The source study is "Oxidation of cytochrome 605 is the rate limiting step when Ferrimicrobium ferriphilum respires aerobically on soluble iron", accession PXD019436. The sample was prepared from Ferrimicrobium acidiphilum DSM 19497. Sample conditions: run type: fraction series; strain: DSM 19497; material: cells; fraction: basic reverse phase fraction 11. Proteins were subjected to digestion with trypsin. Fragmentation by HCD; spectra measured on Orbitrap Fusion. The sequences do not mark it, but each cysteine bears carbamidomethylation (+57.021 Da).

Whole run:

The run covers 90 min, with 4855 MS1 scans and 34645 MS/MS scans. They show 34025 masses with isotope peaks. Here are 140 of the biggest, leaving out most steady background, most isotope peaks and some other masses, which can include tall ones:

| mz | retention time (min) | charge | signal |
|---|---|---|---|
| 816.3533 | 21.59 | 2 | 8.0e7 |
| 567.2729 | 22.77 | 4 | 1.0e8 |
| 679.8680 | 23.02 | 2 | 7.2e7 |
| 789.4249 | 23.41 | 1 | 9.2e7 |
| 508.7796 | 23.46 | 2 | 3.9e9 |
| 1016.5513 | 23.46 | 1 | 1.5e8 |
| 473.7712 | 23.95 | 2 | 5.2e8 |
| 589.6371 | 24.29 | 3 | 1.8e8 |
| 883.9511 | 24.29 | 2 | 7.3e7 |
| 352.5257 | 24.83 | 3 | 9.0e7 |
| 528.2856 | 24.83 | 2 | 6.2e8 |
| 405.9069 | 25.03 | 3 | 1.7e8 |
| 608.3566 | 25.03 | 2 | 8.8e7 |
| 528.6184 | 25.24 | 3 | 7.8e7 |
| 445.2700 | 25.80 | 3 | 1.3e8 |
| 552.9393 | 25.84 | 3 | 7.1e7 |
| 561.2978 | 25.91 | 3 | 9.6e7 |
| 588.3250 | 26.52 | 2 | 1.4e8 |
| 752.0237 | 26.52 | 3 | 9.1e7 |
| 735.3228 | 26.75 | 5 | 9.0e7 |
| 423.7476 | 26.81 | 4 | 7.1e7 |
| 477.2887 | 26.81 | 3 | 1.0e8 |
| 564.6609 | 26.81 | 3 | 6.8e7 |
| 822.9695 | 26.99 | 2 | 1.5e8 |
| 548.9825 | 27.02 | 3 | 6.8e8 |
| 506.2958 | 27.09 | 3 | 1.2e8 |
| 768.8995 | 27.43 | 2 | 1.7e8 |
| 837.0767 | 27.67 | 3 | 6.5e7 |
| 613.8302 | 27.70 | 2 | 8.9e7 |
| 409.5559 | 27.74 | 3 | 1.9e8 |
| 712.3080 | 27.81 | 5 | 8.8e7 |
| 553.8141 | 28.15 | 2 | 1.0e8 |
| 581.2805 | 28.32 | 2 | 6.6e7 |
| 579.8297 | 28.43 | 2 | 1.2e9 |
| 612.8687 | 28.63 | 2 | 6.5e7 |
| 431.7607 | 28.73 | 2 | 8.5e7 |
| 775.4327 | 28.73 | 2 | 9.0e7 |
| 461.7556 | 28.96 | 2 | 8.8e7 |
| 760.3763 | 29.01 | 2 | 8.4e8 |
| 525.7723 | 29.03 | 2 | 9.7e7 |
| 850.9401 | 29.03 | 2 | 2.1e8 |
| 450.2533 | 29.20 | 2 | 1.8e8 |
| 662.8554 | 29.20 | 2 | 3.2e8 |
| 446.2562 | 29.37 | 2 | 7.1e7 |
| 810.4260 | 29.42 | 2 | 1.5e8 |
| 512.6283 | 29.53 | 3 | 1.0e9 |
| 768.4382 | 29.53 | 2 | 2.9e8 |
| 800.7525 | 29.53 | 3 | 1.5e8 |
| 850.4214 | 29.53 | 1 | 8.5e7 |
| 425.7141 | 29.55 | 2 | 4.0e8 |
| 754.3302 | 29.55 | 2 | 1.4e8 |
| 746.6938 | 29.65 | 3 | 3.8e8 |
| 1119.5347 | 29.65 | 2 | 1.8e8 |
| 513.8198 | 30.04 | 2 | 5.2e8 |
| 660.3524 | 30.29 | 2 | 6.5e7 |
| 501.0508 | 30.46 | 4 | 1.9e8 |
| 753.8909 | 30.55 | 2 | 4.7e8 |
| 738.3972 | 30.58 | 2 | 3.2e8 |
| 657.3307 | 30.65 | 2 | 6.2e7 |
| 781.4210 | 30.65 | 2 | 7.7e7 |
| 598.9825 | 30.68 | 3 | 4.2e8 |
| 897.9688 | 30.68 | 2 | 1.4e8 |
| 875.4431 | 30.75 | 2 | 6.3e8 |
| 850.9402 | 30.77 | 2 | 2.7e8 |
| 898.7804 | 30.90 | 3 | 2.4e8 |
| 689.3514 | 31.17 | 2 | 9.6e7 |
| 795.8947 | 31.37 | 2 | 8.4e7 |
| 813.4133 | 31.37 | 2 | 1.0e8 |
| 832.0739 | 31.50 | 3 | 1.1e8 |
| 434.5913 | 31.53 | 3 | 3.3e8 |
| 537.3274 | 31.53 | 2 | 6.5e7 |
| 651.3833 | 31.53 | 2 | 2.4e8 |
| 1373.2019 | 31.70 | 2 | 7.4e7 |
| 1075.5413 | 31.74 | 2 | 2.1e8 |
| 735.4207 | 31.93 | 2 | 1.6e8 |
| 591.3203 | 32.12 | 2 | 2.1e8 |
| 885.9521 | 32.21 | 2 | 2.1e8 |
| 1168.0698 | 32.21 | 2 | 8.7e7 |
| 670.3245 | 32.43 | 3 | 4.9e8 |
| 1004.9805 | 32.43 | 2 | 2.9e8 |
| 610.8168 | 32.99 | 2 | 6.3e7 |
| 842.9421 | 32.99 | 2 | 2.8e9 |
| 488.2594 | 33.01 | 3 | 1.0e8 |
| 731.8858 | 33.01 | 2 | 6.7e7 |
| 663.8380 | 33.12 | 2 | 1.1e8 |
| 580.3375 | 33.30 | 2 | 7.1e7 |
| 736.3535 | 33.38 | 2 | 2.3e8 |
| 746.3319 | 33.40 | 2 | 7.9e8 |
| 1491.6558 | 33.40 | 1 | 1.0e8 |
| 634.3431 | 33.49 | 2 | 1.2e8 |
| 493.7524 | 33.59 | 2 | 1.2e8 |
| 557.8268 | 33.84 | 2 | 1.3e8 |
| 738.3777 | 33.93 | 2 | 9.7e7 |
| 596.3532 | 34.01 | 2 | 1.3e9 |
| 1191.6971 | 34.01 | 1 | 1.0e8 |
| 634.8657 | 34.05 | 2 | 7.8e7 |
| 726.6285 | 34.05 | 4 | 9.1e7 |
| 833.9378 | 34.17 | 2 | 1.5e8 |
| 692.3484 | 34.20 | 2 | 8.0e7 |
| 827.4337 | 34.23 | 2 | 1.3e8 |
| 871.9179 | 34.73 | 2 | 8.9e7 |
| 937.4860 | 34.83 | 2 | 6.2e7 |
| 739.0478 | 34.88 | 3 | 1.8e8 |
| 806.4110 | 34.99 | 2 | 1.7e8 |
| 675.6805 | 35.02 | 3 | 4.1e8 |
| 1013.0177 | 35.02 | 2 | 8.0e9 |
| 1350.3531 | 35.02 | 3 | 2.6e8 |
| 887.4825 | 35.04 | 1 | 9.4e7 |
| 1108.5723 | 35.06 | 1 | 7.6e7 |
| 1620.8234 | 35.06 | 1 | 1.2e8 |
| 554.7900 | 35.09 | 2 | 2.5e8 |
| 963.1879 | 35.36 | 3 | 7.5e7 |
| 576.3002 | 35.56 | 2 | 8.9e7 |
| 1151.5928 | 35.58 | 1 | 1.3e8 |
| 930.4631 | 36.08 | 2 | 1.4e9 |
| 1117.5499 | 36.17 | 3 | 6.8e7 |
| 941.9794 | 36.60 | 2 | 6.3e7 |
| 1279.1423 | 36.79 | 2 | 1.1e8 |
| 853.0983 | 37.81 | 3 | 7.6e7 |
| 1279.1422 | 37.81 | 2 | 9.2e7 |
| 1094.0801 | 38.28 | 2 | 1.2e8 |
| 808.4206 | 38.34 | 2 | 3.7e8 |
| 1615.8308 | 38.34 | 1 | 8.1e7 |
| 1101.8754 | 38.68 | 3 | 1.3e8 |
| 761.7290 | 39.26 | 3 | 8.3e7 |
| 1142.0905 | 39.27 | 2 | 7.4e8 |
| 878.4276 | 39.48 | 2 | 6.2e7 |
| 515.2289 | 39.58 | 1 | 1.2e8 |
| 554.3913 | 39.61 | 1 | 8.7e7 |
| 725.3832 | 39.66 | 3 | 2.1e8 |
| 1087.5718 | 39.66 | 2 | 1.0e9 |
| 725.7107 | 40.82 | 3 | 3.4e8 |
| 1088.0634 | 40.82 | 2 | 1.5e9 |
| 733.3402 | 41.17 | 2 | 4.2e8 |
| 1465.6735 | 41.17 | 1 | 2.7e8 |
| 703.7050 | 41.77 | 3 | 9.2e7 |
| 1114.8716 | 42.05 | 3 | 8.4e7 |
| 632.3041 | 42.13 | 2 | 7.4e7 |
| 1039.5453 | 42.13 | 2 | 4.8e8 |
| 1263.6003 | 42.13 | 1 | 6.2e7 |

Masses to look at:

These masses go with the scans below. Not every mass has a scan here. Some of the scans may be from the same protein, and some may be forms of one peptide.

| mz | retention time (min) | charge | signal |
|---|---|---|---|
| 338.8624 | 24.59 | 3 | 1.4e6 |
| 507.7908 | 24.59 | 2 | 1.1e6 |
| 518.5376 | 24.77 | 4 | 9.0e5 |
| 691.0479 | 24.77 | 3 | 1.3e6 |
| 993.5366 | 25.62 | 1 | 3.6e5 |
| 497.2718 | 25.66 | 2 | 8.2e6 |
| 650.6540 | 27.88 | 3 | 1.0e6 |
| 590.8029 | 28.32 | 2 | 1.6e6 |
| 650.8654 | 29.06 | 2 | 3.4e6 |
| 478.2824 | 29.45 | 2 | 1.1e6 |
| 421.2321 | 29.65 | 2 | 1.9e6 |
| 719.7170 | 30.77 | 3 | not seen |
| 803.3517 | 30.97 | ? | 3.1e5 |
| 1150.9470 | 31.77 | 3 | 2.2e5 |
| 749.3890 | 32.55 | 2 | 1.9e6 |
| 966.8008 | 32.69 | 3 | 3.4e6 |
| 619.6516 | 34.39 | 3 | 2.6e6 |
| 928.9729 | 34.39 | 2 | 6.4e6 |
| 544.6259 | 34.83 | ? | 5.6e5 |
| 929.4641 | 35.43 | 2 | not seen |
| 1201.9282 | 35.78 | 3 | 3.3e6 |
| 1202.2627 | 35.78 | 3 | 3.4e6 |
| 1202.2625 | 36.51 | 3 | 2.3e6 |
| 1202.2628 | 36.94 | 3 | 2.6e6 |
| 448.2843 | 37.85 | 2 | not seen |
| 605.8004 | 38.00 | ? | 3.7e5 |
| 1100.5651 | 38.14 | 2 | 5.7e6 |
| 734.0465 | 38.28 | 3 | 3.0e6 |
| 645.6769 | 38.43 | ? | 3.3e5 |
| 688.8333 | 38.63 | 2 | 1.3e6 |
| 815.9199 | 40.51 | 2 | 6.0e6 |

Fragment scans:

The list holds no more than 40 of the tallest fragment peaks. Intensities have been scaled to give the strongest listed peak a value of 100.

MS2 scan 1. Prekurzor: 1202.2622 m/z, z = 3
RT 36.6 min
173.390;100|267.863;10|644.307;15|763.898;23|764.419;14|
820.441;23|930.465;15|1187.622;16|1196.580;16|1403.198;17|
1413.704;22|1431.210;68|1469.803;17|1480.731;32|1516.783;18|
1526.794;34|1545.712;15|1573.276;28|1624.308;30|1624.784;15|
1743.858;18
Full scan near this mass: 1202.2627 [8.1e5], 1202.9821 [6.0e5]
Best match: ASQATGGAVGCGTISQYQQVLGPN(+0.98)YTHAVETLPVK at M+1 [55%]
Identified fragments: 1526.794 -> y14 | 763.898 -> y14++ | 820.441 -> y15++ | 1431.210 -> y26++ | 1480.731 -> y27++ | 1573.276 -> y30++ | 644.307 -> b8

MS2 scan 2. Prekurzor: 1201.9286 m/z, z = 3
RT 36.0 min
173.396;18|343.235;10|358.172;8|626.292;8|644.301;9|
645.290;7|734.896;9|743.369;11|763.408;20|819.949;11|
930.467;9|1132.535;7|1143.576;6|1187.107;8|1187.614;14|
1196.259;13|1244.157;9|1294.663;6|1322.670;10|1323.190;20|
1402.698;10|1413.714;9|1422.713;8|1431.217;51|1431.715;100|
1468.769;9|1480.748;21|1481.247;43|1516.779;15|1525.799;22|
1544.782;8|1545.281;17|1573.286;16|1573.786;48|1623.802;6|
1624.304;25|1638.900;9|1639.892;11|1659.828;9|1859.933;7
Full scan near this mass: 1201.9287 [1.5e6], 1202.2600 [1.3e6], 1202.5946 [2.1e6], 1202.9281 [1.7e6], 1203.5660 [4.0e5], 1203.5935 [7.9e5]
Best match: ASQATGGAVGCGTISQYQQ(+0.98)VLGPNYTHAVETLPVK [30%] or ASQATGGAVGCGTISQ(+0.98)YQQVLGPNYTHAVETLPVK [30%] or ASQATGGAVGCGTISQYQ(+0.98)QVLGPNYTHAVETLPVK [30%]
The site of the modification is ambiguous.
Identified fragments for the leading candidate: 343.235 -> y3 | 1468.769 -> y13 | 734.896 -> y13++ | 1525.799 -> y14 | 763.408 -> y14++ | 1638.900 -> y15 | 819.949 -> y15++ | 1143.576 -> y20++ | 1187.107 -> y21++ | 1322.670 -> y24++ | 1402.698 -> y25++ | 1431.217 -> y26++ | 1480.748 -> y27++ | 1544.782 -> y29++ | 1573.286 -> y30++ | 1623.802 -> y31++ | 358.172 -> b4 | 644.301 -> b8 | 743.369 -> b9 | 1422.713 -> y26-NH3++ | 626.292 -> b8-H2O | 1196.259 -> prec-NH3+++ | 1187.614 -> y21++ M+1 | 1431.715 -> y26++ M+1 | 1481.247 -> y27++ M+1 | 1545.281 -> y29++ M+1 | 1573.786 -> y30++ M+1 | 1639.892 -> y15 M+1

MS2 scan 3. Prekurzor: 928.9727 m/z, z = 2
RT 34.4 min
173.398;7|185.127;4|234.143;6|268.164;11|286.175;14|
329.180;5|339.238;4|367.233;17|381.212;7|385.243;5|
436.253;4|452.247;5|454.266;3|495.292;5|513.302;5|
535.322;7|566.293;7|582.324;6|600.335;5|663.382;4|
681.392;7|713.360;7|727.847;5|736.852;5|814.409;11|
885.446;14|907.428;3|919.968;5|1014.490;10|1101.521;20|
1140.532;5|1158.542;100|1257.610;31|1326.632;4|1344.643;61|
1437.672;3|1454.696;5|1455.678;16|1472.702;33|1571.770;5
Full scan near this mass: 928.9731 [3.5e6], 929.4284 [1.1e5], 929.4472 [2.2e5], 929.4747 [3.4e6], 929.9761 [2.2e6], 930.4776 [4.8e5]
Best match: ALTVQSVGSQ(+0.98)ATFNAFSK [99%]
Identified fragments: 234.143 -> y2 | 381.212 -> y3 | 452.247 -> y4 | 566.293 -> y5 | 713.360 -> y6 | 814.409 -> y7 | 885.446 -> y8 | 1014.490 -> y9 | 1101.521 -> y10 | 1158.542 -> y11 | 1257.610 -> y12 | 1344.643 -> y13 | 1472.702 -> y14 | 736.852 -> y14++ | 1571.770 -> y15 | 185.127 -> b2 | 286.175 -> b3 | 385.243 -> b4 | 513.302 -> b5 | 600.335 -> b6 | 1140.532 -> y11-H2O | 1326.632 -> y13-H2O | 1454.696 -> y14-H2O | 1455.678 -> y14-NH3 | 727.847 -> y14-H2O++ | 268.164 -> b3-H2O | 367.233 -> b4-H2O | 495.292 -> b5-H2O | 582.324 -> b6-H2O | 681.392 -> b7-H2O | 919.968 -> prec-H2O++ | 329.180 -> int(TVQ)

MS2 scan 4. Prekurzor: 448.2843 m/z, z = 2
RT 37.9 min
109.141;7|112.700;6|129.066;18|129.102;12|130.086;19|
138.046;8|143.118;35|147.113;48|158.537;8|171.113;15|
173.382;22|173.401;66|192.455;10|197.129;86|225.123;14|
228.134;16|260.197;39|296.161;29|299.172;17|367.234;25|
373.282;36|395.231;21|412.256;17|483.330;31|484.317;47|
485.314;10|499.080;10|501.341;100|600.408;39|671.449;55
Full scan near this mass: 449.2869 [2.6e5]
Best match: (-17.03)-QIAVQILK [99%]
Identified fragments: 147.113 -> y1 | 260.197 -> y2 | 373.282 -> y3 | 501.341 -> y4 | 600.408 -> y5 | 671.449 -> y6 | 225.123 -> b2 | 296.161 -> b3 | 395.231 -> b4 | 129.102 -> y1-H2O | 130.086 -> y1-NH3 | 483.330 -> y4-H2O | 484.317 -> y4-NH3 | 197.129 -> a2 | 367.234 -> a4 | 143.118 -> int(AV-CO) | 171.113 -> int(AV) | 228.134 -> int(VQ) | 299.172 -> int(AVQ) | 412.256 -> int(IAVQ)

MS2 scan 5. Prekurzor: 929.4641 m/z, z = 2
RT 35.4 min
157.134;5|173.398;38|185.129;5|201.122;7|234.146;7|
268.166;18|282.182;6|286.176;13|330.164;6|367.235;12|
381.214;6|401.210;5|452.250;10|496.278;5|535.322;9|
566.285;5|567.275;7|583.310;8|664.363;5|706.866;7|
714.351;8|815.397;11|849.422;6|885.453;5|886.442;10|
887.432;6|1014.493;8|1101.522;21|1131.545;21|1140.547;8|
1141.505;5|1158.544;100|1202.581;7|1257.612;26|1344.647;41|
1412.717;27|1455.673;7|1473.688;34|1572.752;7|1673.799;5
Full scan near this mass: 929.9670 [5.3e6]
Against scan 3, this peptide measures about 0.98 Da heavier. Recurring here: that scan's y2, y3, y4, y9, y10, y11, y12 and y13. Moved by the same mass: that scan's y5 to 567.275, y6 to 714.351, y7 to 815.397, y8 to 886.442, y14 to 1473.688.
Best match: ALTVQ(+0.98)SVGSQATFN(+0.98)AFSK [99%]
Identified fragments: 234.146 -> y2 | 381.214 -> y3 | 452.250 -> y4 | 567.275 -> y5 | 714.351 -> y6 | 815.397 -> y7 | 886.442 -> y8 | 1014.493 -> y9 | 1101.522 -> y10 | 1158.544 -> y11 | 1257.612 -> y12 | 1344.647 -> y13 | 1473.688 -> y14 | 1572.752 -> y15 | 1673.799 -> y16 | 185.129 -> b2 | 286.176 -> b3 | 1140.547 -> y11-H2O | 1141.505 -> y11-NH3 | 1455.673 -> y14-H2O | 268.166 -> b3-H2O | 367.235 -> b4-H2O | 496.278 -> b5-H2O | 583.310 -> b6-H2O | 157.134 -> a2 | 201.122 -> int(TV) | 330.164 -> int(TVQ(+0.98))

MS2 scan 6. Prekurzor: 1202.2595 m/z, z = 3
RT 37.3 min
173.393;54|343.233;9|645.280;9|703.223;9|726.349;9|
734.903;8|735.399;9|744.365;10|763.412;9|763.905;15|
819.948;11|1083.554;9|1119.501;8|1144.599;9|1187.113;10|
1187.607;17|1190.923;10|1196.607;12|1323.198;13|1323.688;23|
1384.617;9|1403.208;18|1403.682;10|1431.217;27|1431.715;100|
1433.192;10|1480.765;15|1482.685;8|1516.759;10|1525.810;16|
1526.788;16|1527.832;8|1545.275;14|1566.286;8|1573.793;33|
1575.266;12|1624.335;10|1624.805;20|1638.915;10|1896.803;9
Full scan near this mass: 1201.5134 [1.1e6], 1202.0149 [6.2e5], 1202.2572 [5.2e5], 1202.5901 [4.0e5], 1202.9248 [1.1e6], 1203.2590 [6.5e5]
Best match: ASQATGGAVGCGTISQYQ(+0.98)Q(+0.98)VLGPNYTHAVETLPVK [25%] or ASQATGGAVGCGTISQ(+0.98)YQQ(+0.98)VLGPNYTHAVETLPVK [25%] or ASQATGGAVGCGTISQ(+0.98)YQ(+0.98)QVLGPNYTHAVETLPVK [25%]
The site of the modification is ambiguous.
Identified fragments for the leading candidate: 343.233 -> y3 | 734.903 -> y13++ | 1525.810 -> y14 | 763.412 -> y14++ | 1638.915 -> y15 | 819.948 -> y15++ | 1187.607 -> y21++ | 1323.198 -> y24++ | 1403.208 -> y25++ | 1431.715 -> y26++ | 1516.759 -> y28++ | 1545.275 -> y29++ | 1573.793 -> y30++ | 1624.335 -> y31++ | 1575.266 -> b31++ | 726.349 -> b9-NH3 | 1196.607 -> prec-NH3+++ | 735.399 -> y13++ M+1 | 1323.688 -> y24++ M+1

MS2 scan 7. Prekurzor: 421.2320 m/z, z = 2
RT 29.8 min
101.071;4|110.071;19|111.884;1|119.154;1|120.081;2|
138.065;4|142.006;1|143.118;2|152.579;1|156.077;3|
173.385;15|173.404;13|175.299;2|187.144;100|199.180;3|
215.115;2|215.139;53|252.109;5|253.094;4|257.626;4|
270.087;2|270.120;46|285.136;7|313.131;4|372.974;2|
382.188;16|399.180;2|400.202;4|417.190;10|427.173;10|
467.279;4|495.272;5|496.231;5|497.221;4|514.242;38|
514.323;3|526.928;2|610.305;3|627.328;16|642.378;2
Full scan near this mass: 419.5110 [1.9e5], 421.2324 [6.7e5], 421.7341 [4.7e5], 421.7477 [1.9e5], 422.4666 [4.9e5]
Best match: TLIPFHN [95%]
Identified fragments: 270.120 -> y2 | 417.190 -> y3 | 514.242 -> y4 | 257.626 -> y4++ | 627.328 -> y5 | 215.139 -> b2 | 252.109 -> y2-H2O | 253.094 -> y2-NH3 | 399.180 -> y3-H2O | 496.231 -> y4-H2O | 497.221 -> y4-NH3 | 610.305 -> y5-NH3 | 187.144 -> a2 | 285.136 -> int(FH) | 382.188 -> int(PFH) | 495.272 -> int(IPFH) | 110.071 -> immonium H | 120.081 -> immonium F

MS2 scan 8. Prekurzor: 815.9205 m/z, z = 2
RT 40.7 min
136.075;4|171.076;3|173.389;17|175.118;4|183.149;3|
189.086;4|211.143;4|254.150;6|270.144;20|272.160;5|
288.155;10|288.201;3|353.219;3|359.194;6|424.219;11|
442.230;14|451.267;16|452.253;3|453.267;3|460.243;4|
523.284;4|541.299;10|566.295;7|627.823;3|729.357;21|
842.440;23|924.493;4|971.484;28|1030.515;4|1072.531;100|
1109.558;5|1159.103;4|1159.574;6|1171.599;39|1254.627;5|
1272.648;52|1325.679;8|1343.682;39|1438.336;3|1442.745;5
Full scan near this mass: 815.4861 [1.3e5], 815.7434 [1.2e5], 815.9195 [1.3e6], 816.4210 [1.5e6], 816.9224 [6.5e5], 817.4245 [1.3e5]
Best match: STVATVTEIYDYLR [99%]
Identified fragments: 175.118 -> y1 | 288.201 -> y2 | 451.267 -> y3 | 566.295 -> y4 | 729.357 -> y5 | 842.440 -> y6 | 971.484 -> y7 | 1072.531 -> y8 | 1171.599 -> y9 | 1272.648 -> y10 | 1343.682 -> y11 | 1442.745 -> y12 | 189.086 -> b2 | 288.155 -> b3 | 359.194 -> b4 | 460.243 -> b5 | 1254.627 -> y10-H2O | 627.823 -> y10-H2O++ | 1325.679 -> y11-H2O | 171.076 -> b2-H2O | 270.144 -> b3-H2O | 442.230 -> b5-H2O | 541.299 -> b6-H2O | 254.150 -> int(TVA-H2O) | 272.160 -> int(TVA) | 136.075 -> immonium Y

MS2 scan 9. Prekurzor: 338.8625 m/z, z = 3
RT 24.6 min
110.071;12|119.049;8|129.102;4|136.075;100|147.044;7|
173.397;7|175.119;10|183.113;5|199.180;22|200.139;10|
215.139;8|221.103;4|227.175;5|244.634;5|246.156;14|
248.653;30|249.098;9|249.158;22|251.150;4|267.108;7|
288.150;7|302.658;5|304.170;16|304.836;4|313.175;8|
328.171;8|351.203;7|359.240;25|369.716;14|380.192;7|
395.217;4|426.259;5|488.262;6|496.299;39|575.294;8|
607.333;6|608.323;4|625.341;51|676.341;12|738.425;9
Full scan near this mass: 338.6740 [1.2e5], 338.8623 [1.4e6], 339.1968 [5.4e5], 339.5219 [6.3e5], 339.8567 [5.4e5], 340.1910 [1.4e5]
Best match: YLIEHLAR [99%]
Identified fragments: 175.119 -> y1 | 246.156 -> y2 | 359.240 -> y3 | 496.299 -> y4 | 248.653 -> y4++ | 625.341 -> y5 | 313.175 -> y5++ | 738.425 -> y6 | 369.716 -> y6++ | 426.259 -> y7++ | 607.333 -> y5-H2O | 304.170 -> y5-H2O++ | 249.158 -> a2 | 199.180 -> int(LI-CO) | 227.175 -> int(LI) | 249.098 -> int(EH-H2O) | 251.150 -> int(HL) | 267.108 -> int(EH) | 380.192 -> int(IEH) | 110.071 -> immonium H | 136.075 -> immonium Y
Probable co-eluting peptide: NLLTSHGFK (3+), giving 351.203 -> y3 | 488.262 -> y4 | 575.294 -> y5 | 676.341 -> y6

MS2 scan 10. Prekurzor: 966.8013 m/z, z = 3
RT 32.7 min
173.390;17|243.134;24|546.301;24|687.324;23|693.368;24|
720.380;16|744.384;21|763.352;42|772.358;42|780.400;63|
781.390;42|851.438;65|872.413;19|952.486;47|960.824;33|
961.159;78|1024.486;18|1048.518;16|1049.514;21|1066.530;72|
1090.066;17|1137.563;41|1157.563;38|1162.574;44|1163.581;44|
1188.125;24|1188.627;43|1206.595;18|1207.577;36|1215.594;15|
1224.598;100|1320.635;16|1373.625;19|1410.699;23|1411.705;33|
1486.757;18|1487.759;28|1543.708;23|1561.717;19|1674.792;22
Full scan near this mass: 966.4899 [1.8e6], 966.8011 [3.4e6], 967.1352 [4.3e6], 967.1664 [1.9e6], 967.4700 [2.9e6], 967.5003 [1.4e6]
Best match: IEFASSSNHALTDSTISANTASFSNGLR [90%]
Identified fragments: 546.301 -> y5 | 693.368 -> y6 | 780.400 -> y7 | 851.438 -> y8 | 952.486 -> y9 | 1066.530 -> y10 | 1137.563 -> y11 | 1224.598 -> y12 | 243.134 -> b2 | 1157.563 -> b11 | 1373.625 -> b13 | 687.324 -> b13++ | 1561.717 -> b15 | 1674.792 -> b16 | 1024.486 -> b20++ | 1048.518 -> y10-H2O | 1206.595 -> y12-H2O | 1207.577 -> y12-NH3 | 1543.708 -> b15-H2O | 772.358 -> b15-H2O++ | 872.413 -> b17-H2O++ | 1049.514 -> y10-H2O M+1

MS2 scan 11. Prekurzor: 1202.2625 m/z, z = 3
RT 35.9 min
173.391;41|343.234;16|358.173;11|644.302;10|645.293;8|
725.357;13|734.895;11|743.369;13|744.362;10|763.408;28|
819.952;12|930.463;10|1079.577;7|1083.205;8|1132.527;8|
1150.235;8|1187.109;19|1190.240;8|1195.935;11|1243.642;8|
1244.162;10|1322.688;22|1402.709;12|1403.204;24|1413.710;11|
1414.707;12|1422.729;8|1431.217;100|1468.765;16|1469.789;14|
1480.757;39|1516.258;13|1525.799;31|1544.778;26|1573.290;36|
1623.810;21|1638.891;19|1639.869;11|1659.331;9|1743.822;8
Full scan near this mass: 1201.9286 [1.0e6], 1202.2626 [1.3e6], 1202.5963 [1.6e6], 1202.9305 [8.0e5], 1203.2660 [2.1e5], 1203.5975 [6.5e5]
Best match: ASQATGGAVGCGTISQYQ(+0.98)QVLGPNYTHAVETLPVK at M+1 [90%]
Identified fragments: 343.234 -> y3 | 734.895 -> y13++ | 1525.799 -> y14 | 763.408 -> y14++ | 1638.891 -> y15 | 819.952 -> y15++ | 1187.109 -> y21++ | 1243.642 -> y22++ | 1322.688 -> y24++ | 1402.709 -> y25++ | 1431.217 -> y26++ | 1480.757 -> y27++ | 1516.258 -> y28++ | 1544.778 -> y29++ | 1573.290 -> y30++ | 1623.810 -> y31++ | 1659.331 -> y32++ | 358.173 -> b4 | 644.302 -> b8 | 743.369 -> b9 | 725.357 -> b9-H2O | 1195.935 -> prec-H2O+++ | 1403.204 -> y25++ M+1

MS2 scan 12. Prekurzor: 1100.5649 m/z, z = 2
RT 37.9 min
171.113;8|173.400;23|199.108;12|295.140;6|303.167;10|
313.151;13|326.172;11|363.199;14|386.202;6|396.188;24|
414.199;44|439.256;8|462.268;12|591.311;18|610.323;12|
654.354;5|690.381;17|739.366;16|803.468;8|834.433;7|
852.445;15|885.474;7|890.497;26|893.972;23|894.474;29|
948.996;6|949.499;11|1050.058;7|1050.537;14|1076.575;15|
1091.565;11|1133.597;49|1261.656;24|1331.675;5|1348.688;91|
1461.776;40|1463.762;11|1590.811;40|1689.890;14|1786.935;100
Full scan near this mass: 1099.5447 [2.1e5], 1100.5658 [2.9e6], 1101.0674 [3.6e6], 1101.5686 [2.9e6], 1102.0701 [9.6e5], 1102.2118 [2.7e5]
Best match: TPSQPVQ(+0.98)ISQGWSIVEVTSR [99%]
Identified fragments: 363.199 -> y3 | 462.268 -> y4 | 591.311 -> y5 | 690.381 -> y6 | 803.468 -> y7 | 890.497 -> y8 | 1076.575 -> y9 | 1133.597 -> y10 | 1261.656 -> y11 | 1348.688 -> y12 | 1461.776 -> y13 | 1590.811 -> y14 | 1689.890 -> y15 | 1786.935 -> y16 | 893.972 -> y16++ | 199.108 -> b2 | 414.199 -> b4 | 610.323 -> b6 | 739.366 -> b7 | 852.445 -> b8 | 948.996 -> y17-H2O++ | 396.188 -> b4-H2O | 834.433 -> b8-H2O | 171.113 -> a2 | 386.202 -> a4 | 1091.565 -> prec-H2O++ | 295.140 -> int(PSQ-H2O) | 313.151 -> int(PSQ) | 326.172 -> int(PVQ(+0.98)) | 439.256 -> int(PVQ(+0.98)I) | 894.474 -> y16++ M+1 | 949.499 -> y17-H2O++ M+1

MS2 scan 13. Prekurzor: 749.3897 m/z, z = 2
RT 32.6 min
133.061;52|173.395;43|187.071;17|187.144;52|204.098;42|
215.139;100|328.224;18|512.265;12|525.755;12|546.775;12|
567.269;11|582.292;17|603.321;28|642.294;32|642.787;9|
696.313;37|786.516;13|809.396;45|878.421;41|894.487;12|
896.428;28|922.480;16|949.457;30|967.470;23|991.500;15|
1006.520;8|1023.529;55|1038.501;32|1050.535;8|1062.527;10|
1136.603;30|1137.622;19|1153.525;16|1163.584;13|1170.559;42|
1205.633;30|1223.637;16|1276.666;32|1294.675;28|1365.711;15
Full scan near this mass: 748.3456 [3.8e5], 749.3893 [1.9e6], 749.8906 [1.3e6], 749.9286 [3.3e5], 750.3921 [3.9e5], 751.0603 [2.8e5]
Best match: TLIPFHNAELSAAN [99%]
Identified fragments: 133.061 -> y1 | 204.098 -> y2 | 1170.559 -> y11 | 215.139 -> b2 | 328.224 -> b3 | 894.487 -> b8 | 1023.529 -> b9 | 512.265 -> b9++ | 1136.603 -> b10 | 1223.637 -> b11 | 1294.675 -> b12 | 1365.711 -> b13 | 187.071 -> y2-NH3 | 1153.525 -> y11-NH3 | 1205.633 -> b11-H2O | 603.321 -> b11-H2O++ | 1276.666 -> b12-H2O | 187.144 -> a2 | 567.269 -> int(PFHNA) | 696.313 -> int(PFHNAE)

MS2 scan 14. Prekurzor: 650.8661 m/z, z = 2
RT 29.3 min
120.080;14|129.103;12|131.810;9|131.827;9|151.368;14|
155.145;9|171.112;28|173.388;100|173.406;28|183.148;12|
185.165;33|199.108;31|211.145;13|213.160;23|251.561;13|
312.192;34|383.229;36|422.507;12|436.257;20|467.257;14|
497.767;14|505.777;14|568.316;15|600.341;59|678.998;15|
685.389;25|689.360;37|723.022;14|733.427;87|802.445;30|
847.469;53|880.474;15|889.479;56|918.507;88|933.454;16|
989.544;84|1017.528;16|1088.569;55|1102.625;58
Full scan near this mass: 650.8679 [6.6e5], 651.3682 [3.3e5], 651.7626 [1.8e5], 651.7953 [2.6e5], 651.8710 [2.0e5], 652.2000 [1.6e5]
Best match: TPLAANPVFTAAK [99%]
Identified fragments: 733.427 -> y7 | 847.469 -> y8 | 918.507 -> y9 | 989.544 -> y10 | 1102.625 -> y11 | 600.341 -> y12++ | 199.108 -> b2 | 312.192 -> b3 | 383.229 -> b4 | 568.316 -> b6 | 129.103 -> y1-H2O | 436.257 -> b5-H2O | 171.112 -> a2 | 183.148 -> int(PL-CO) | 211.145 -> int(PL) | 120.080 -> immonium F

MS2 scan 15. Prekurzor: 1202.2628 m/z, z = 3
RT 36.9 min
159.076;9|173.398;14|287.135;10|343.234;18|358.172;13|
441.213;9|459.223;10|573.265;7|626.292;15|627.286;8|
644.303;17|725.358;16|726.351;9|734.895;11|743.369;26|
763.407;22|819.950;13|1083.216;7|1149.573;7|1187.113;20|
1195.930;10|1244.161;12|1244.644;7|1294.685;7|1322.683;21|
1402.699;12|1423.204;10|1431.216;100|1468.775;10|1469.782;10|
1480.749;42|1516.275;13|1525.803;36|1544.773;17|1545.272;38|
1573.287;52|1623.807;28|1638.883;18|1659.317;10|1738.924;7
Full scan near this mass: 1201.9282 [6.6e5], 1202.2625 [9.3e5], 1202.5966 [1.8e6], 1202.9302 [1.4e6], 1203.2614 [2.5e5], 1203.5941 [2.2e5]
Best match: ASQATGGAVGCGTISQYQQ(+0.98)VLGPNYTHAVETLPVK at M+1 [90%]
Identified fragments: 343.234 -> y3 | 1468.775 -> y13 | 734.895 -> y13++ | 1525.803 -> y14 | 763.407 -> y14++ | 1638.883 -> y15 | 819.950 -> y15++ | 1187.113 -> y21++ | 1322.683 -> y24++ | 1402.699 -> y25++ | 1431.216 -> y26++ | 1480.749 -> y27++ | 1516.275 -> y28++ | 1544.773 -> y29++ | 1573.287 -> y30++ | 1623.807 -> y31++ | 1659.317 -> y32++ | 159.076 -> b2 | 287.135 -> b3 | 358.172 -> b4 | 459.223 -> b5 | 573.265 -> b7 | 644.303 -> b8 | 743.369 -> b9 | 441.213 -> b5-H2O | 626.292 -> b8-H2O | 725.358 -> b9-H2O | 726.351 -> b9-NH3 | 1195.930 -> prec-H2O+++ | 1469.782 -> y13 M+1 | 1545.272 -> y29++ M+1

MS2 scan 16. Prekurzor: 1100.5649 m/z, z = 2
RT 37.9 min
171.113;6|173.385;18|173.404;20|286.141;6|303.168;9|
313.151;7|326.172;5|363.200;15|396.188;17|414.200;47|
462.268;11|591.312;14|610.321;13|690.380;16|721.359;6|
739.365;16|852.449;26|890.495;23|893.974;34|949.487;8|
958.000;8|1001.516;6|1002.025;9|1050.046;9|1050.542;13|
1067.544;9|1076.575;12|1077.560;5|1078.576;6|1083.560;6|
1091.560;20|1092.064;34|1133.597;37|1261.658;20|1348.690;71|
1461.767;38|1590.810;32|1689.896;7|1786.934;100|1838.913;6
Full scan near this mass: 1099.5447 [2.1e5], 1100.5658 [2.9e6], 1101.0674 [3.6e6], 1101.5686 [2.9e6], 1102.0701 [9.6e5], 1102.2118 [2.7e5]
Same precursor as scan 12 and at about the same time. Recurring here: that scan's y10, y11, y12, y13, y14, y15, y16 and y16++.
Best match: TPSQPVQ(+0.98)ISQGWSIVEVTSR [99%]
Identified fragments: 363.200 -> y3 | 462.268 -> y4 | 591.312 -> y5 | 690.380 -> y6 | 890.495 -> y8 | 1076.575 -> y9 | 1133.597 -> y10 | 1261.658 -> y11 | 1348.690 -> y12 | 1461.767 -> y13 | 1590.810 -> y14 | 1689.896 -> y15 | 1786.934 -> y16 | 893.974 -> y16++ | 958.000 -> y17++ | 1001.516 -> y18++ | 1050.046 -> y19++ | 286.141 -> b3 | 414.200 -> b4 | 610.321 -> b6 | 739.365 -> b7 | 852.449 -> b8 | 1067.544 -> b10 | 949.487 -> y17-NH3++ | 396.188 -> b4-H2O | 721.359 -> b7-H2O | 171.113 -> a2 | 1091.560 -> prec-H2O++ | 1092.064 -> prec-NH3++ | 313.151 -> int(PSQ) | 326.172 -> int(PVQ(+0.98)) | 1002.025 -> y18++ M+1 | 1050.542 -> y19++ M+1

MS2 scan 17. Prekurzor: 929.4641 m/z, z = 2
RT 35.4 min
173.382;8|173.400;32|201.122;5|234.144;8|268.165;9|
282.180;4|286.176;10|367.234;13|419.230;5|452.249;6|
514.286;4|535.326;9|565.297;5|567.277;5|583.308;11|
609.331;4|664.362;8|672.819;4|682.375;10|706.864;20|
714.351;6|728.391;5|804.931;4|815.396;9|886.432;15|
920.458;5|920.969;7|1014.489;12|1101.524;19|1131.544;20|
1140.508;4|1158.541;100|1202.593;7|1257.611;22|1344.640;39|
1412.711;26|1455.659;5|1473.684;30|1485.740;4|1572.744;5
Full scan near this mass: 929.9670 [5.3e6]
The same precursor as scan 5 and at about the same time. The peaks in common include that scan's y8, y9, y10, y11, y12, y13, y14 and y15.
Best match: ALTVQ(+0.98)SVGSQATFN(+0.98)AFSK [99%]
Identified fragments: 234.144 -> y2 | 452.249 -> y4 | 567.277 -> y5 | 714.351 -> y6 | 815.396 -> y7 | 886.432 -> y8 | 1014.489 -> y9 | 1101.524 -> y10 | 1158.541 -> y11 | 1257.611 -> y12 | 1344.640 -> y13 | 672.819 -> y13++ | 1473.684 -> y14 | 1572.744 -> y15 | 286.176 -> b3 | 514.286 -> b5 | 268.165 -> b3-H2O | 367.234 -> b4-H2O | 583.308 -> b6-H2O | 682.375 -> b7-H2O | 920.458 -> prec-H2O++ | 201.122 -> int(TV)

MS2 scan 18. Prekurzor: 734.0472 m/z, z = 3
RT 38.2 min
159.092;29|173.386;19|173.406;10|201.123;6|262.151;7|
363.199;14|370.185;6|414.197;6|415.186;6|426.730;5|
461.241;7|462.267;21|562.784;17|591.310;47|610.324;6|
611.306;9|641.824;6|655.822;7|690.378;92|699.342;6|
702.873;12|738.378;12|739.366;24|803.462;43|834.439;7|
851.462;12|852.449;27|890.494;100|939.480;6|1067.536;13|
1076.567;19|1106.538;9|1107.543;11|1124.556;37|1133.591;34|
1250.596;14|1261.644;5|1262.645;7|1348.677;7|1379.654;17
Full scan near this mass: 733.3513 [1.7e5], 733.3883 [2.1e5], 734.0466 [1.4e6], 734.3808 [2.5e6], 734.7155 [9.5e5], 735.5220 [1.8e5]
The same neutral mass as scan 12, at another charge and at about the same time. A modification may sit on another residue here, which would move the fragments between the two sites. The peaks in common include that scan's y5, y6, y7, y8, y9, y10, y11 and y12.
Best match: TPSQ(+0.98)PVQISQGWSIVEVTSR [50%] or TPSQPVQ(+0.98)ISQGWSIVEVTSR [40%]
The site of the modification is ambiguous.
Identified fragments for the leading candidate: 262.151 -> y2 | 363.199 -> y3 | 462.267 -> y4 | 591.310 -> y5 | 690.378 -> y6 | 803.462 -> y7 | 890.494 -> y8 | 1076.567 -> y9 | 1133.591 -> y10 | 1261.644 -> y11 | 1348.677 -> y12 | 415.186 -> b4 | 611.306 -> b6 | 739.366 -> b7 | 852.449 -> b8 | 939.480 -> b9 | 1067.536 -> b10 | 1124.556 -> b11 | 834.439 -> b8-H2O | 1106.538 -> b11-H2O | 1107.543 -> b11-NH3 | 1379.654 -> b13-H2O | 201.123 -> int(IS) | 159.092 -> immonium W | 1262.645 -> y11 M+1

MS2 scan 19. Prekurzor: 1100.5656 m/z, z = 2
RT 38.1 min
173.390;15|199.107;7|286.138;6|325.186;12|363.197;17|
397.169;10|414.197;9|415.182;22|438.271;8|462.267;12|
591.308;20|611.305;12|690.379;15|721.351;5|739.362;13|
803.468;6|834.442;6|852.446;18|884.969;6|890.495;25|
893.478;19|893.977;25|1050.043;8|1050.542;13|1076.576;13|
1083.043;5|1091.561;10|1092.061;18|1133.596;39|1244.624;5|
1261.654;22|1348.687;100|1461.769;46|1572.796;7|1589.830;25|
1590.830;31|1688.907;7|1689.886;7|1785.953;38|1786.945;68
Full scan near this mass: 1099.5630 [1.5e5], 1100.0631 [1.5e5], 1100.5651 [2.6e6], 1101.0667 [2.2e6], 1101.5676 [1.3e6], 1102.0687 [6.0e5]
The same precursor as scan 12 and at about the same time. A modification may sit on another residue here, which would move the fragments between the two sites. Recurring here: that scan's y6, y7, y8, y9, y10, y11, y12 and y13.
Best match: TPSQ(+0.98)PVQISQGWSIVEVTSR [98%]
Identified fragments: 363.197 -> y3 | 462.267 -> y4 | 591.308 -> y5 | 690.379 -> y6 | 803.468 -> y7 | 890.495 -> y8 | 1076.576 -> y9 | 1133.596 -> y10 | 1261.654 -> y11 | 1348.687 -> y12 | 1461.769 -> y13 | 1589.830 -> y14 | 1688.907 -> y15 | 1785.953 -> y16 | 893.478 -> y16++ | 1050.043 -> y19++ | 199.107 -> b2 | 286.138 -> b3 | 415.182 -> b4 | 611.305 -> b6 | 739.362 -> b7 | 852.446 -> b8 | 1244.624 -> y11-NH3 | 1572.796 -> y14-NH3 | 884.969 -> y16-NH3++ | 397.169 -> b4-H2O | 721.351 -> b7-H2O | 834.442 -> b8-H2O | 1091.561 -> prec-H2O++ | 1092.061 -> prec-NH3++ | 325.186 -> int(PVQ) | 438.271 -> int(PVQI) | 893.977 -> y16++ M+1 | 1050.542 -> y19++ M+1 | 1590.830 -> y14 M+1 | 1786.945 -> y16 M+1

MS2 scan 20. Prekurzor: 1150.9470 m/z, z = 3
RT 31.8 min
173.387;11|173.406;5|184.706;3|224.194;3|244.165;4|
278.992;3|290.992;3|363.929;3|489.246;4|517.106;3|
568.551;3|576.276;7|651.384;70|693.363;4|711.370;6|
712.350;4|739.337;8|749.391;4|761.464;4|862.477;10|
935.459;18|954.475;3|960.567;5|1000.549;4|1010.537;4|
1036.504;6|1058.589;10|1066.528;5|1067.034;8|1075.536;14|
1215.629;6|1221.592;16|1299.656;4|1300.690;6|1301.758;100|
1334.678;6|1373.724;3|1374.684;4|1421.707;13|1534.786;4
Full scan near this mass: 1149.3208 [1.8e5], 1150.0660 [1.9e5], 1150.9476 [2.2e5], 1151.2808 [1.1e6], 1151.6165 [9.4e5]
Best match: unknown

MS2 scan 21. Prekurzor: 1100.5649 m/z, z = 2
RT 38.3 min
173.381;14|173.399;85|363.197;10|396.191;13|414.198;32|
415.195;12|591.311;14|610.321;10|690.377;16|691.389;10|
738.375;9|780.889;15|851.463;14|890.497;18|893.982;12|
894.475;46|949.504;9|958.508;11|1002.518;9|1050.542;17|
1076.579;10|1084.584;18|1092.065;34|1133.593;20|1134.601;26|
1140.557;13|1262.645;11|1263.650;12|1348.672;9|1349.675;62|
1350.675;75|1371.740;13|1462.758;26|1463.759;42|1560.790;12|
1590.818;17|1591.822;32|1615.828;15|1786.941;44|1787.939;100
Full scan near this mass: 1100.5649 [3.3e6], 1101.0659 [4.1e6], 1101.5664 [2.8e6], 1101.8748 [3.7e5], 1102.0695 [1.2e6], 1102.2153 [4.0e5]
Same precursor as scan 12 and at about the same time. A modification may sit on another residue here, which would move the fragments between the two sites. Recurring here: that scan's y5, y6, y8, y9, y10, y14, y16 and y16++.
Best match: TPSQPVQISQ(+0.98)GWSIVEVTSR [98%]
Identified fragments: 363.197 -> y3 | 591.311 -> y5 | 690.377 -> y6 | 890.497 -> y8 | 1076.579 -> y9 | 1133.593 -> y10 | 1262.645 -> y11 | 1349.675 -> y12 | 1462.758 -> y13 | 1590.818 -> y14 | 1786.941 -> y16 | 893.982 -> y16++ | 414.198 -> b4 | 610.321 -> b6 | 738.375 -> b7 | 851.463 -> b8 | 396.191 -> b4-H2O | 1591.822 -> b15-H2O | 1092.065 -> prec-NH3++ | 1134.601 -> y10 M+1 | 1263.650 -> y11 M+1 | 1350.675 -> y12 M+1 | 1463.759 -> y13 M+1

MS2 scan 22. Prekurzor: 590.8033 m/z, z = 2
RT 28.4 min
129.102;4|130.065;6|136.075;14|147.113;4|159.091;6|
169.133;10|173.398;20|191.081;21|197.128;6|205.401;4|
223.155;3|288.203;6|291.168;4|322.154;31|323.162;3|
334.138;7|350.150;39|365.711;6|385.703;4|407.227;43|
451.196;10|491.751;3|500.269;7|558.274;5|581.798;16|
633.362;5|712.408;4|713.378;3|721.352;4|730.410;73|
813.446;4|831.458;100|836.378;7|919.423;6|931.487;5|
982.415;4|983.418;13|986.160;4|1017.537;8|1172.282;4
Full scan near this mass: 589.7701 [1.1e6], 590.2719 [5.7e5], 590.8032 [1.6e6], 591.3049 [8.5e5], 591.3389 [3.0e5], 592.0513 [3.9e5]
Best match: YWTPTQIGSK [99%]
Identified fragments: 147.113 -> y1 | 291.168 -> y3 | 633.362 -> y6 | 730.410 -> y7 | 365.711 -> y7++ | 831.458 -> y8 | 1017.537 -> y9 | 350.150 -> b2 | 451.196 -> b3 | 129.102 -> y1-H2O | 712.408 -> y7-H2O | 713.378 -> y7-NH3 | 813.446 -> y8-H2O | 407.227 -> y8-H2O++ | 500.269 -> y9-H2O++ | 322.154 -> a2 | 581.798 -> prec-H2O++ | 136.075 -> immonium Y | 159.091 -> immonium W

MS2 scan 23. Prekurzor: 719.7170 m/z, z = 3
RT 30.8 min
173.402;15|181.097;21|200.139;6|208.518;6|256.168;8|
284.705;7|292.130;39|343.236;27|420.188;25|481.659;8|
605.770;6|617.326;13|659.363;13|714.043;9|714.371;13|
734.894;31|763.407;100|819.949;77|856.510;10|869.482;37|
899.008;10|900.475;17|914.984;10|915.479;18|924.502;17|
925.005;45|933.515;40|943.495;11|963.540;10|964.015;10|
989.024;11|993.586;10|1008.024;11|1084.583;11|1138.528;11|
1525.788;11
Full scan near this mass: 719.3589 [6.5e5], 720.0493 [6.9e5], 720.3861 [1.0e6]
Best match: YQQVLGPNYTHAVETLPVK [99%]
Identified fragments: 343.236 -> y3 | 856.510 -> y8 | 993.586 -> y9 | 734.894 -> y13++ | 1525.788 -> y14 | 763.407 -> y14++ | 819.949 -> y15++ | 869.482 -> y16++ | 933.515 -> y17++ | 292.130 -> b2 | 420.188 -> b3 | 924.502 -> y17-H2O++ | 925.005 -> y17-NH3++ | 989.024 -> y18-NH3++ | 714.043 -> prec-NH3+++ | 714.371 -> prec-NH3+++ M+1

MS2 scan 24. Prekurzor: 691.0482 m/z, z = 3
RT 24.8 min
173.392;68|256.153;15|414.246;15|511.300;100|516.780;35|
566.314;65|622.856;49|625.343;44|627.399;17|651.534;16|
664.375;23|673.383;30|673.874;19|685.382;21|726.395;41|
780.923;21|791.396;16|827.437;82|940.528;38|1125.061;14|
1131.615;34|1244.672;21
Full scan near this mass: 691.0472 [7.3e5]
Best match: KLRPFSSSEVITTNPPAAR [90%]
Identified fragments: 414.246 -> y4 | 511.300 -> y5 | 256.153 -> y5++ | 625.343 -> y6 | 726.395 -> y7 | 827.437 -> y8 | 940.528 -> y9 | 516.780 -> b9++ | 1131.615 -> b10 | 566.314 -> b10++ | 622.856 -> b11++ | 673.383 -> b12++ | 780.923 -> b14++ | 664.375 -> b12-H2O++ | 685.382 -> prec-NH3+++

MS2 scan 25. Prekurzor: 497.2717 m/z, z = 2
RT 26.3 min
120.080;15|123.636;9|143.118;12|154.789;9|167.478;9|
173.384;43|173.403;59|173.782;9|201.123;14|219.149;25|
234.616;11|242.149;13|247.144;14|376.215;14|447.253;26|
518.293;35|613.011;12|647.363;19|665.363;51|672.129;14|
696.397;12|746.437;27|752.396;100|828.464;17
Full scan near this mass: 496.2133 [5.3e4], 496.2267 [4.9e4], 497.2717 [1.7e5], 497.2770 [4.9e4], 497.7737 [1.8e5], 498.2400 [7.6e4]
Best match: AGLSFAAAASK [99%]
Identified fragments: 376.215 -> y4 | 447.253 -> y5 | 518.293 -> y6 | 665.363 -> y7 | 752.396 -> y8 | 242.149 -> b3 | 647.363 -> y7-H2O | 201.123 -> int(LS) | 120.080 -> immonium F

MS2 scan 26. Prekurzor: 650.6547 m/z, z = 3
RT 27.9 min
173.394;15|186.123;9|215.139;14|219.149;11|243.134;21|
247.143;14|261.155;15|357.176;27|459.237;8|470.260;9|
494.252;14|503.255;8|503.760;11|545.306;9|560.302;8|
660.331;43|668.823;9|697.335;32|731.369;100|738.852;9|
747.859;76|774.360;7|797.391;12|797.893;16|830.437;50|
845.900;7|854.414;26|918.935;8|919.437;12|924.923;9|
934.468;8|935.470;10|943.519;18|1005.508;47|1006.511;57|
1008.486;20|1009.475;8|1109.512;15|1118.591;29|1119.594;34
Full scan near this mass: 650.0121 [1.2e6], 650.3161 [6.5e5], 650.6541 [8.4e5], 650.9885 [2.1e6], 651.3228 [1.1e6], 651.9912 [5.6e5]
Best match: IENVTGGGLTSFNHYANR [99%]
Identified fragments: 774.360 -> y6 | 1109.512 -> y9 | 668.823 -> y12++ | 697.335 -> y13++ | 747.859 -> y14++ | 797.391 -> y15++ | 854.414 -> y16++ | 918.935 -> y17++ | 243.134 -> b2 | 357.176 -> b3 | 738.852 -> y14-H2O++ | 845.900 -> y16-NH3++ | 215.139 -> a2 | 797.893 -> y15++ M+1 | 919.437 -> y17++ M+1

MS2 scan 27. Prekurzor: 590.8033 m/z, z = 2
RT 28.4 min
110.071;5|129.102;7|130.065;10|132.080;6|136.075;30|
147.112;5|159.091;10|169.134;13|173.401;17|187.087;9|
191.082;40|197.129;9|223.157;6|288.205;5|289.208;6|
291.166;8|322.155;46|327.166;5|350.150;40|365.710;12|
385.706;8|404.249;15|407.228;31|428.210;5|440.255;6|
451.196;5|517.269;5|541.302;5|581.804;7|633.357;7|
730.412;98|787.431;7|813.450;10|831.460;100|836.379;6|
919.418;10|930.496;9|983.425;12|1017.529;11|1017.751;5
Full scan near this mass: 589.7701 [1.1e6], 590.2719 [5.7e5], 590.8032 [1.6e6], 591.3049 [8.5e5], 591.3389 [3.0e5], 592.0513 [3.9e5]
Same precursor as scan 22 and at about the same time. Shared peaks include scan 22's b3, y1, y3, y6, y7, y7++, y8 and y9.
Best match: YWTPTQIGSK [99%]
Identified fragments: 147.112 -> y1 | 291.166 -> y3 | 404.249 -> y4 | 633.357 -> y6 | 730.412 -> y7 | 365.710 -> y7++ | 831.460 -> y8 | 1017.529 -> y9 | 350.150 -> b2 | 451.196 -> b3 | 129.102 -> y1-H2O | 813.450 -> y8-H2O | 407.228 -> y8-H2O++ | 322.155 -> a2 | 581.804 -> prec-H2O++ | 327.166 -> int(PTQ) | 428.210 -> int(TPTQ) | 136.075 -> immonium Y | 159.091 -> immonium W

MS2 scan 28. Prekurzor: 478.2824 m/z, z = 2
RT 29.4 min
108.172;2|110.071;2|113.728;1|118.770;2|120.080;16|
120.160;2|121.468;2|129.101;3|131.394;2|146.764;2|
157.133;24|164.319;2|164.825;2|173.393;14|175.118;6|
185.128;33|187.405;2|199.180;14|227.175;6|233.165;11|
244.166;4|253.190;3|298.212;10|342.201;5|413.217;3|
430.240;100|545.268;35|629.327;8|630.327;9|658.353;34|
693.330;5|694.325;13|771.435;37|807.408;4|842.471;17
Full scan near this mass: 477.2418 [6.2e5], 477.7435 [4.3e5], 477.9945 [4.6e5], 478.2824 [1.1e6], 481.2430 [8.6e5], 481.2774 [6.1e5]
Best match: LALLDPSAR [99%]
Identified fragments: 175.118 -> y1 | 430.240 -> y4 | 545.268 -> y5 | 658.353 -> y6 | 771.435 -> y7 | 842.471 -> y8 | 185.128 -> b2 | 298.212 -> b3 | 413.217 -> y4-NH3 | 157.133 -> a2 | 199.180 -> int(LL-CO) | 227.175 -> int(LL) | 342.201 -> int(LLD)

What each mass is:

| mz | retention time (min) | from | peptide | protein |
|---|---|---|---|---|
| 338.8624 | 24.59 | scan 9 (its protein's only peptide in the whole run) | YLIEHLAR | glmS (rests on one peptide) |
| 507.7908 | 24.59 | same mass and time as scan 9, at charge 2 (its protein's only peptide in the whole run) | YLIEHLAR | glmS (rests on one peptide) |
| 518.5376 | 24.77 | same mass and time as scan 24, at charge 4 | KLRPFSSSEVITTNPPAAR | Uncharacterized protein (A0A0D8FPM5) |
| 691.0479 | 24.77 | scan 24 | KLRPFSSSEVITTNPPAAR | Uncharacterized protein (A0A0D8FPM5) |
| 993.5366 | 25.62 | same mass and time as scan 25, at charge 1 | AGLSFAAAASK | prsA |
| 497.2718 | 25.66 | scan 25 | AGLSFAAAASK | prsA |
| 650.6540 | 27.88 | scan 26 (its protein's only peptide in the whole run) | IENVTGGGLTSFNHYANR | sunS2 (rests on one peptide) |
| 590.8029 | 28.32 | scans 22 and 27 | YWTPTQIGSK | thiL |
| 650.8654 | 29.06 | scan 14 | TPLAANPVFTAAK | Uncharacterized protein (A0A0D8FPM5) |
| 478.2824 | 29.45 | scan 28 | LALLDPSAR | thiL |
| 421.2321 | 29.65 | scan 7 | TLIPFHN | prsA |
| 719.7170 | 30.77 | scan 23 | YQQVLGPNYTHAVETLPVK | prsA |
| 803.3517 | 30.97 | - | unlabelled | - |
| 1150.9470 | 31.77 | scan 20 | unlabelled | - |
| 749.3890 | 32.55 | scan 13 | TLIPFHNAELSAAN | prsA |
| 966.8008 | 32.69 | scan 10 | IEFASSSNHALTDSTISANTASFSNGLR | Uncharacterized protein (A0A0D8FPM5) |
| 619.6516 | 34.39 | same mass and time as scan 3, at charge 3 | ALTVQSVGSQ(+0.98)ATFNAFSK | prsA |
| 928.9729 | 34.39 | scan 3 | ALTVQSVGSQ(+0.98)ATFNAFSK | prsA |
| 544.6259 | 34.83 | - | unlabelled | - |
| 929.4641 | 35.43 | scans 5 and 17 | ALTVQ(+0.98)SVGSQATFN(+0.98)AFSK | prsA |
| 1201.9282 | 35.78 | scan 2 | ASQATGGAVGCGTISQYQQ(+0.98)VLGPNYTHAVETLPVK (site uncertain) | prsA |
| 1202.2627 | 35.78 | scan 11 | ASQATGGAVGCGTISQYQ(+0.98)QVLGPNYTHAVETLPVK at M+1 | prsA |
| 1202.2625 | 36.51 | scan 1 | ASQATGGAVGCGTISQYQQVLGPN(+0.98)YTHAVETLPVK at M+1 (uncertain) | prsA, if the peptide is right |
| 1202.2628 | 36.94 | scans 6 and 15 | ASQATGGAVGCGTISQYQQ(+0.98)VLGPNYTHAVETLPVK at M+1 | prsA |
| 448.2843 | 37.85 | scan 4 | (-17.03)-QIAVQILK | uvrA |
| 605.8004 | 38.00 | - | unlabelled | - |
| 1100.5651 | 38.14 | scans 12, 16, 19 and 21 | TPSQPVQ(+0.98)ISQGWSIVEVTSR | prsA |
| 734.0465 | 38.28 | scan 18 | TPSQ(+0.98)PVQISQGWSIVEVTSR (site uncertain) | prsA |
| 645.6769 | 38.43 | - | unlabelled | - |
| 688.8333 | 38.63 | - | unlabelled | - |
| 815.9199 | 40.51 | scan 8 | STVATVTEIYDYLR | uvrA |

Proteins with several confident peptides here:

- Scans 2, 3, 5, 7, 11, 12, 13, 15, 16, 17, 18, 19, 21, 23 and 25: 7 peptides of Foldase protein PrsA (prsA, A0A0D8FUV8). These scans cover residues 110-127, 193-203 and 209-277 of its 339 residues. Scans 1 and 6 may belong here too.
- Scans 4 and 8: 2 peptides of UvrABC system protein A (uvrA, A0A0D8FX64). These scans cover residues 97-110 and 459-466 of its 946 residues.
- Scans 10, 14 and 24: 3 peptides of Uncharacterized protein (FEAC_30370, A0A0D8FPM5). These scans cover residues 156-174, 381-393 and 613-640 of its 709 residues.
- Scans 22, 27 and 28: 2 peptides of Thiamine-monophosphate kinase (thiL, A0A0D8FYG3). These scans cover residues 58-67 and 181-189 of its 300 residues.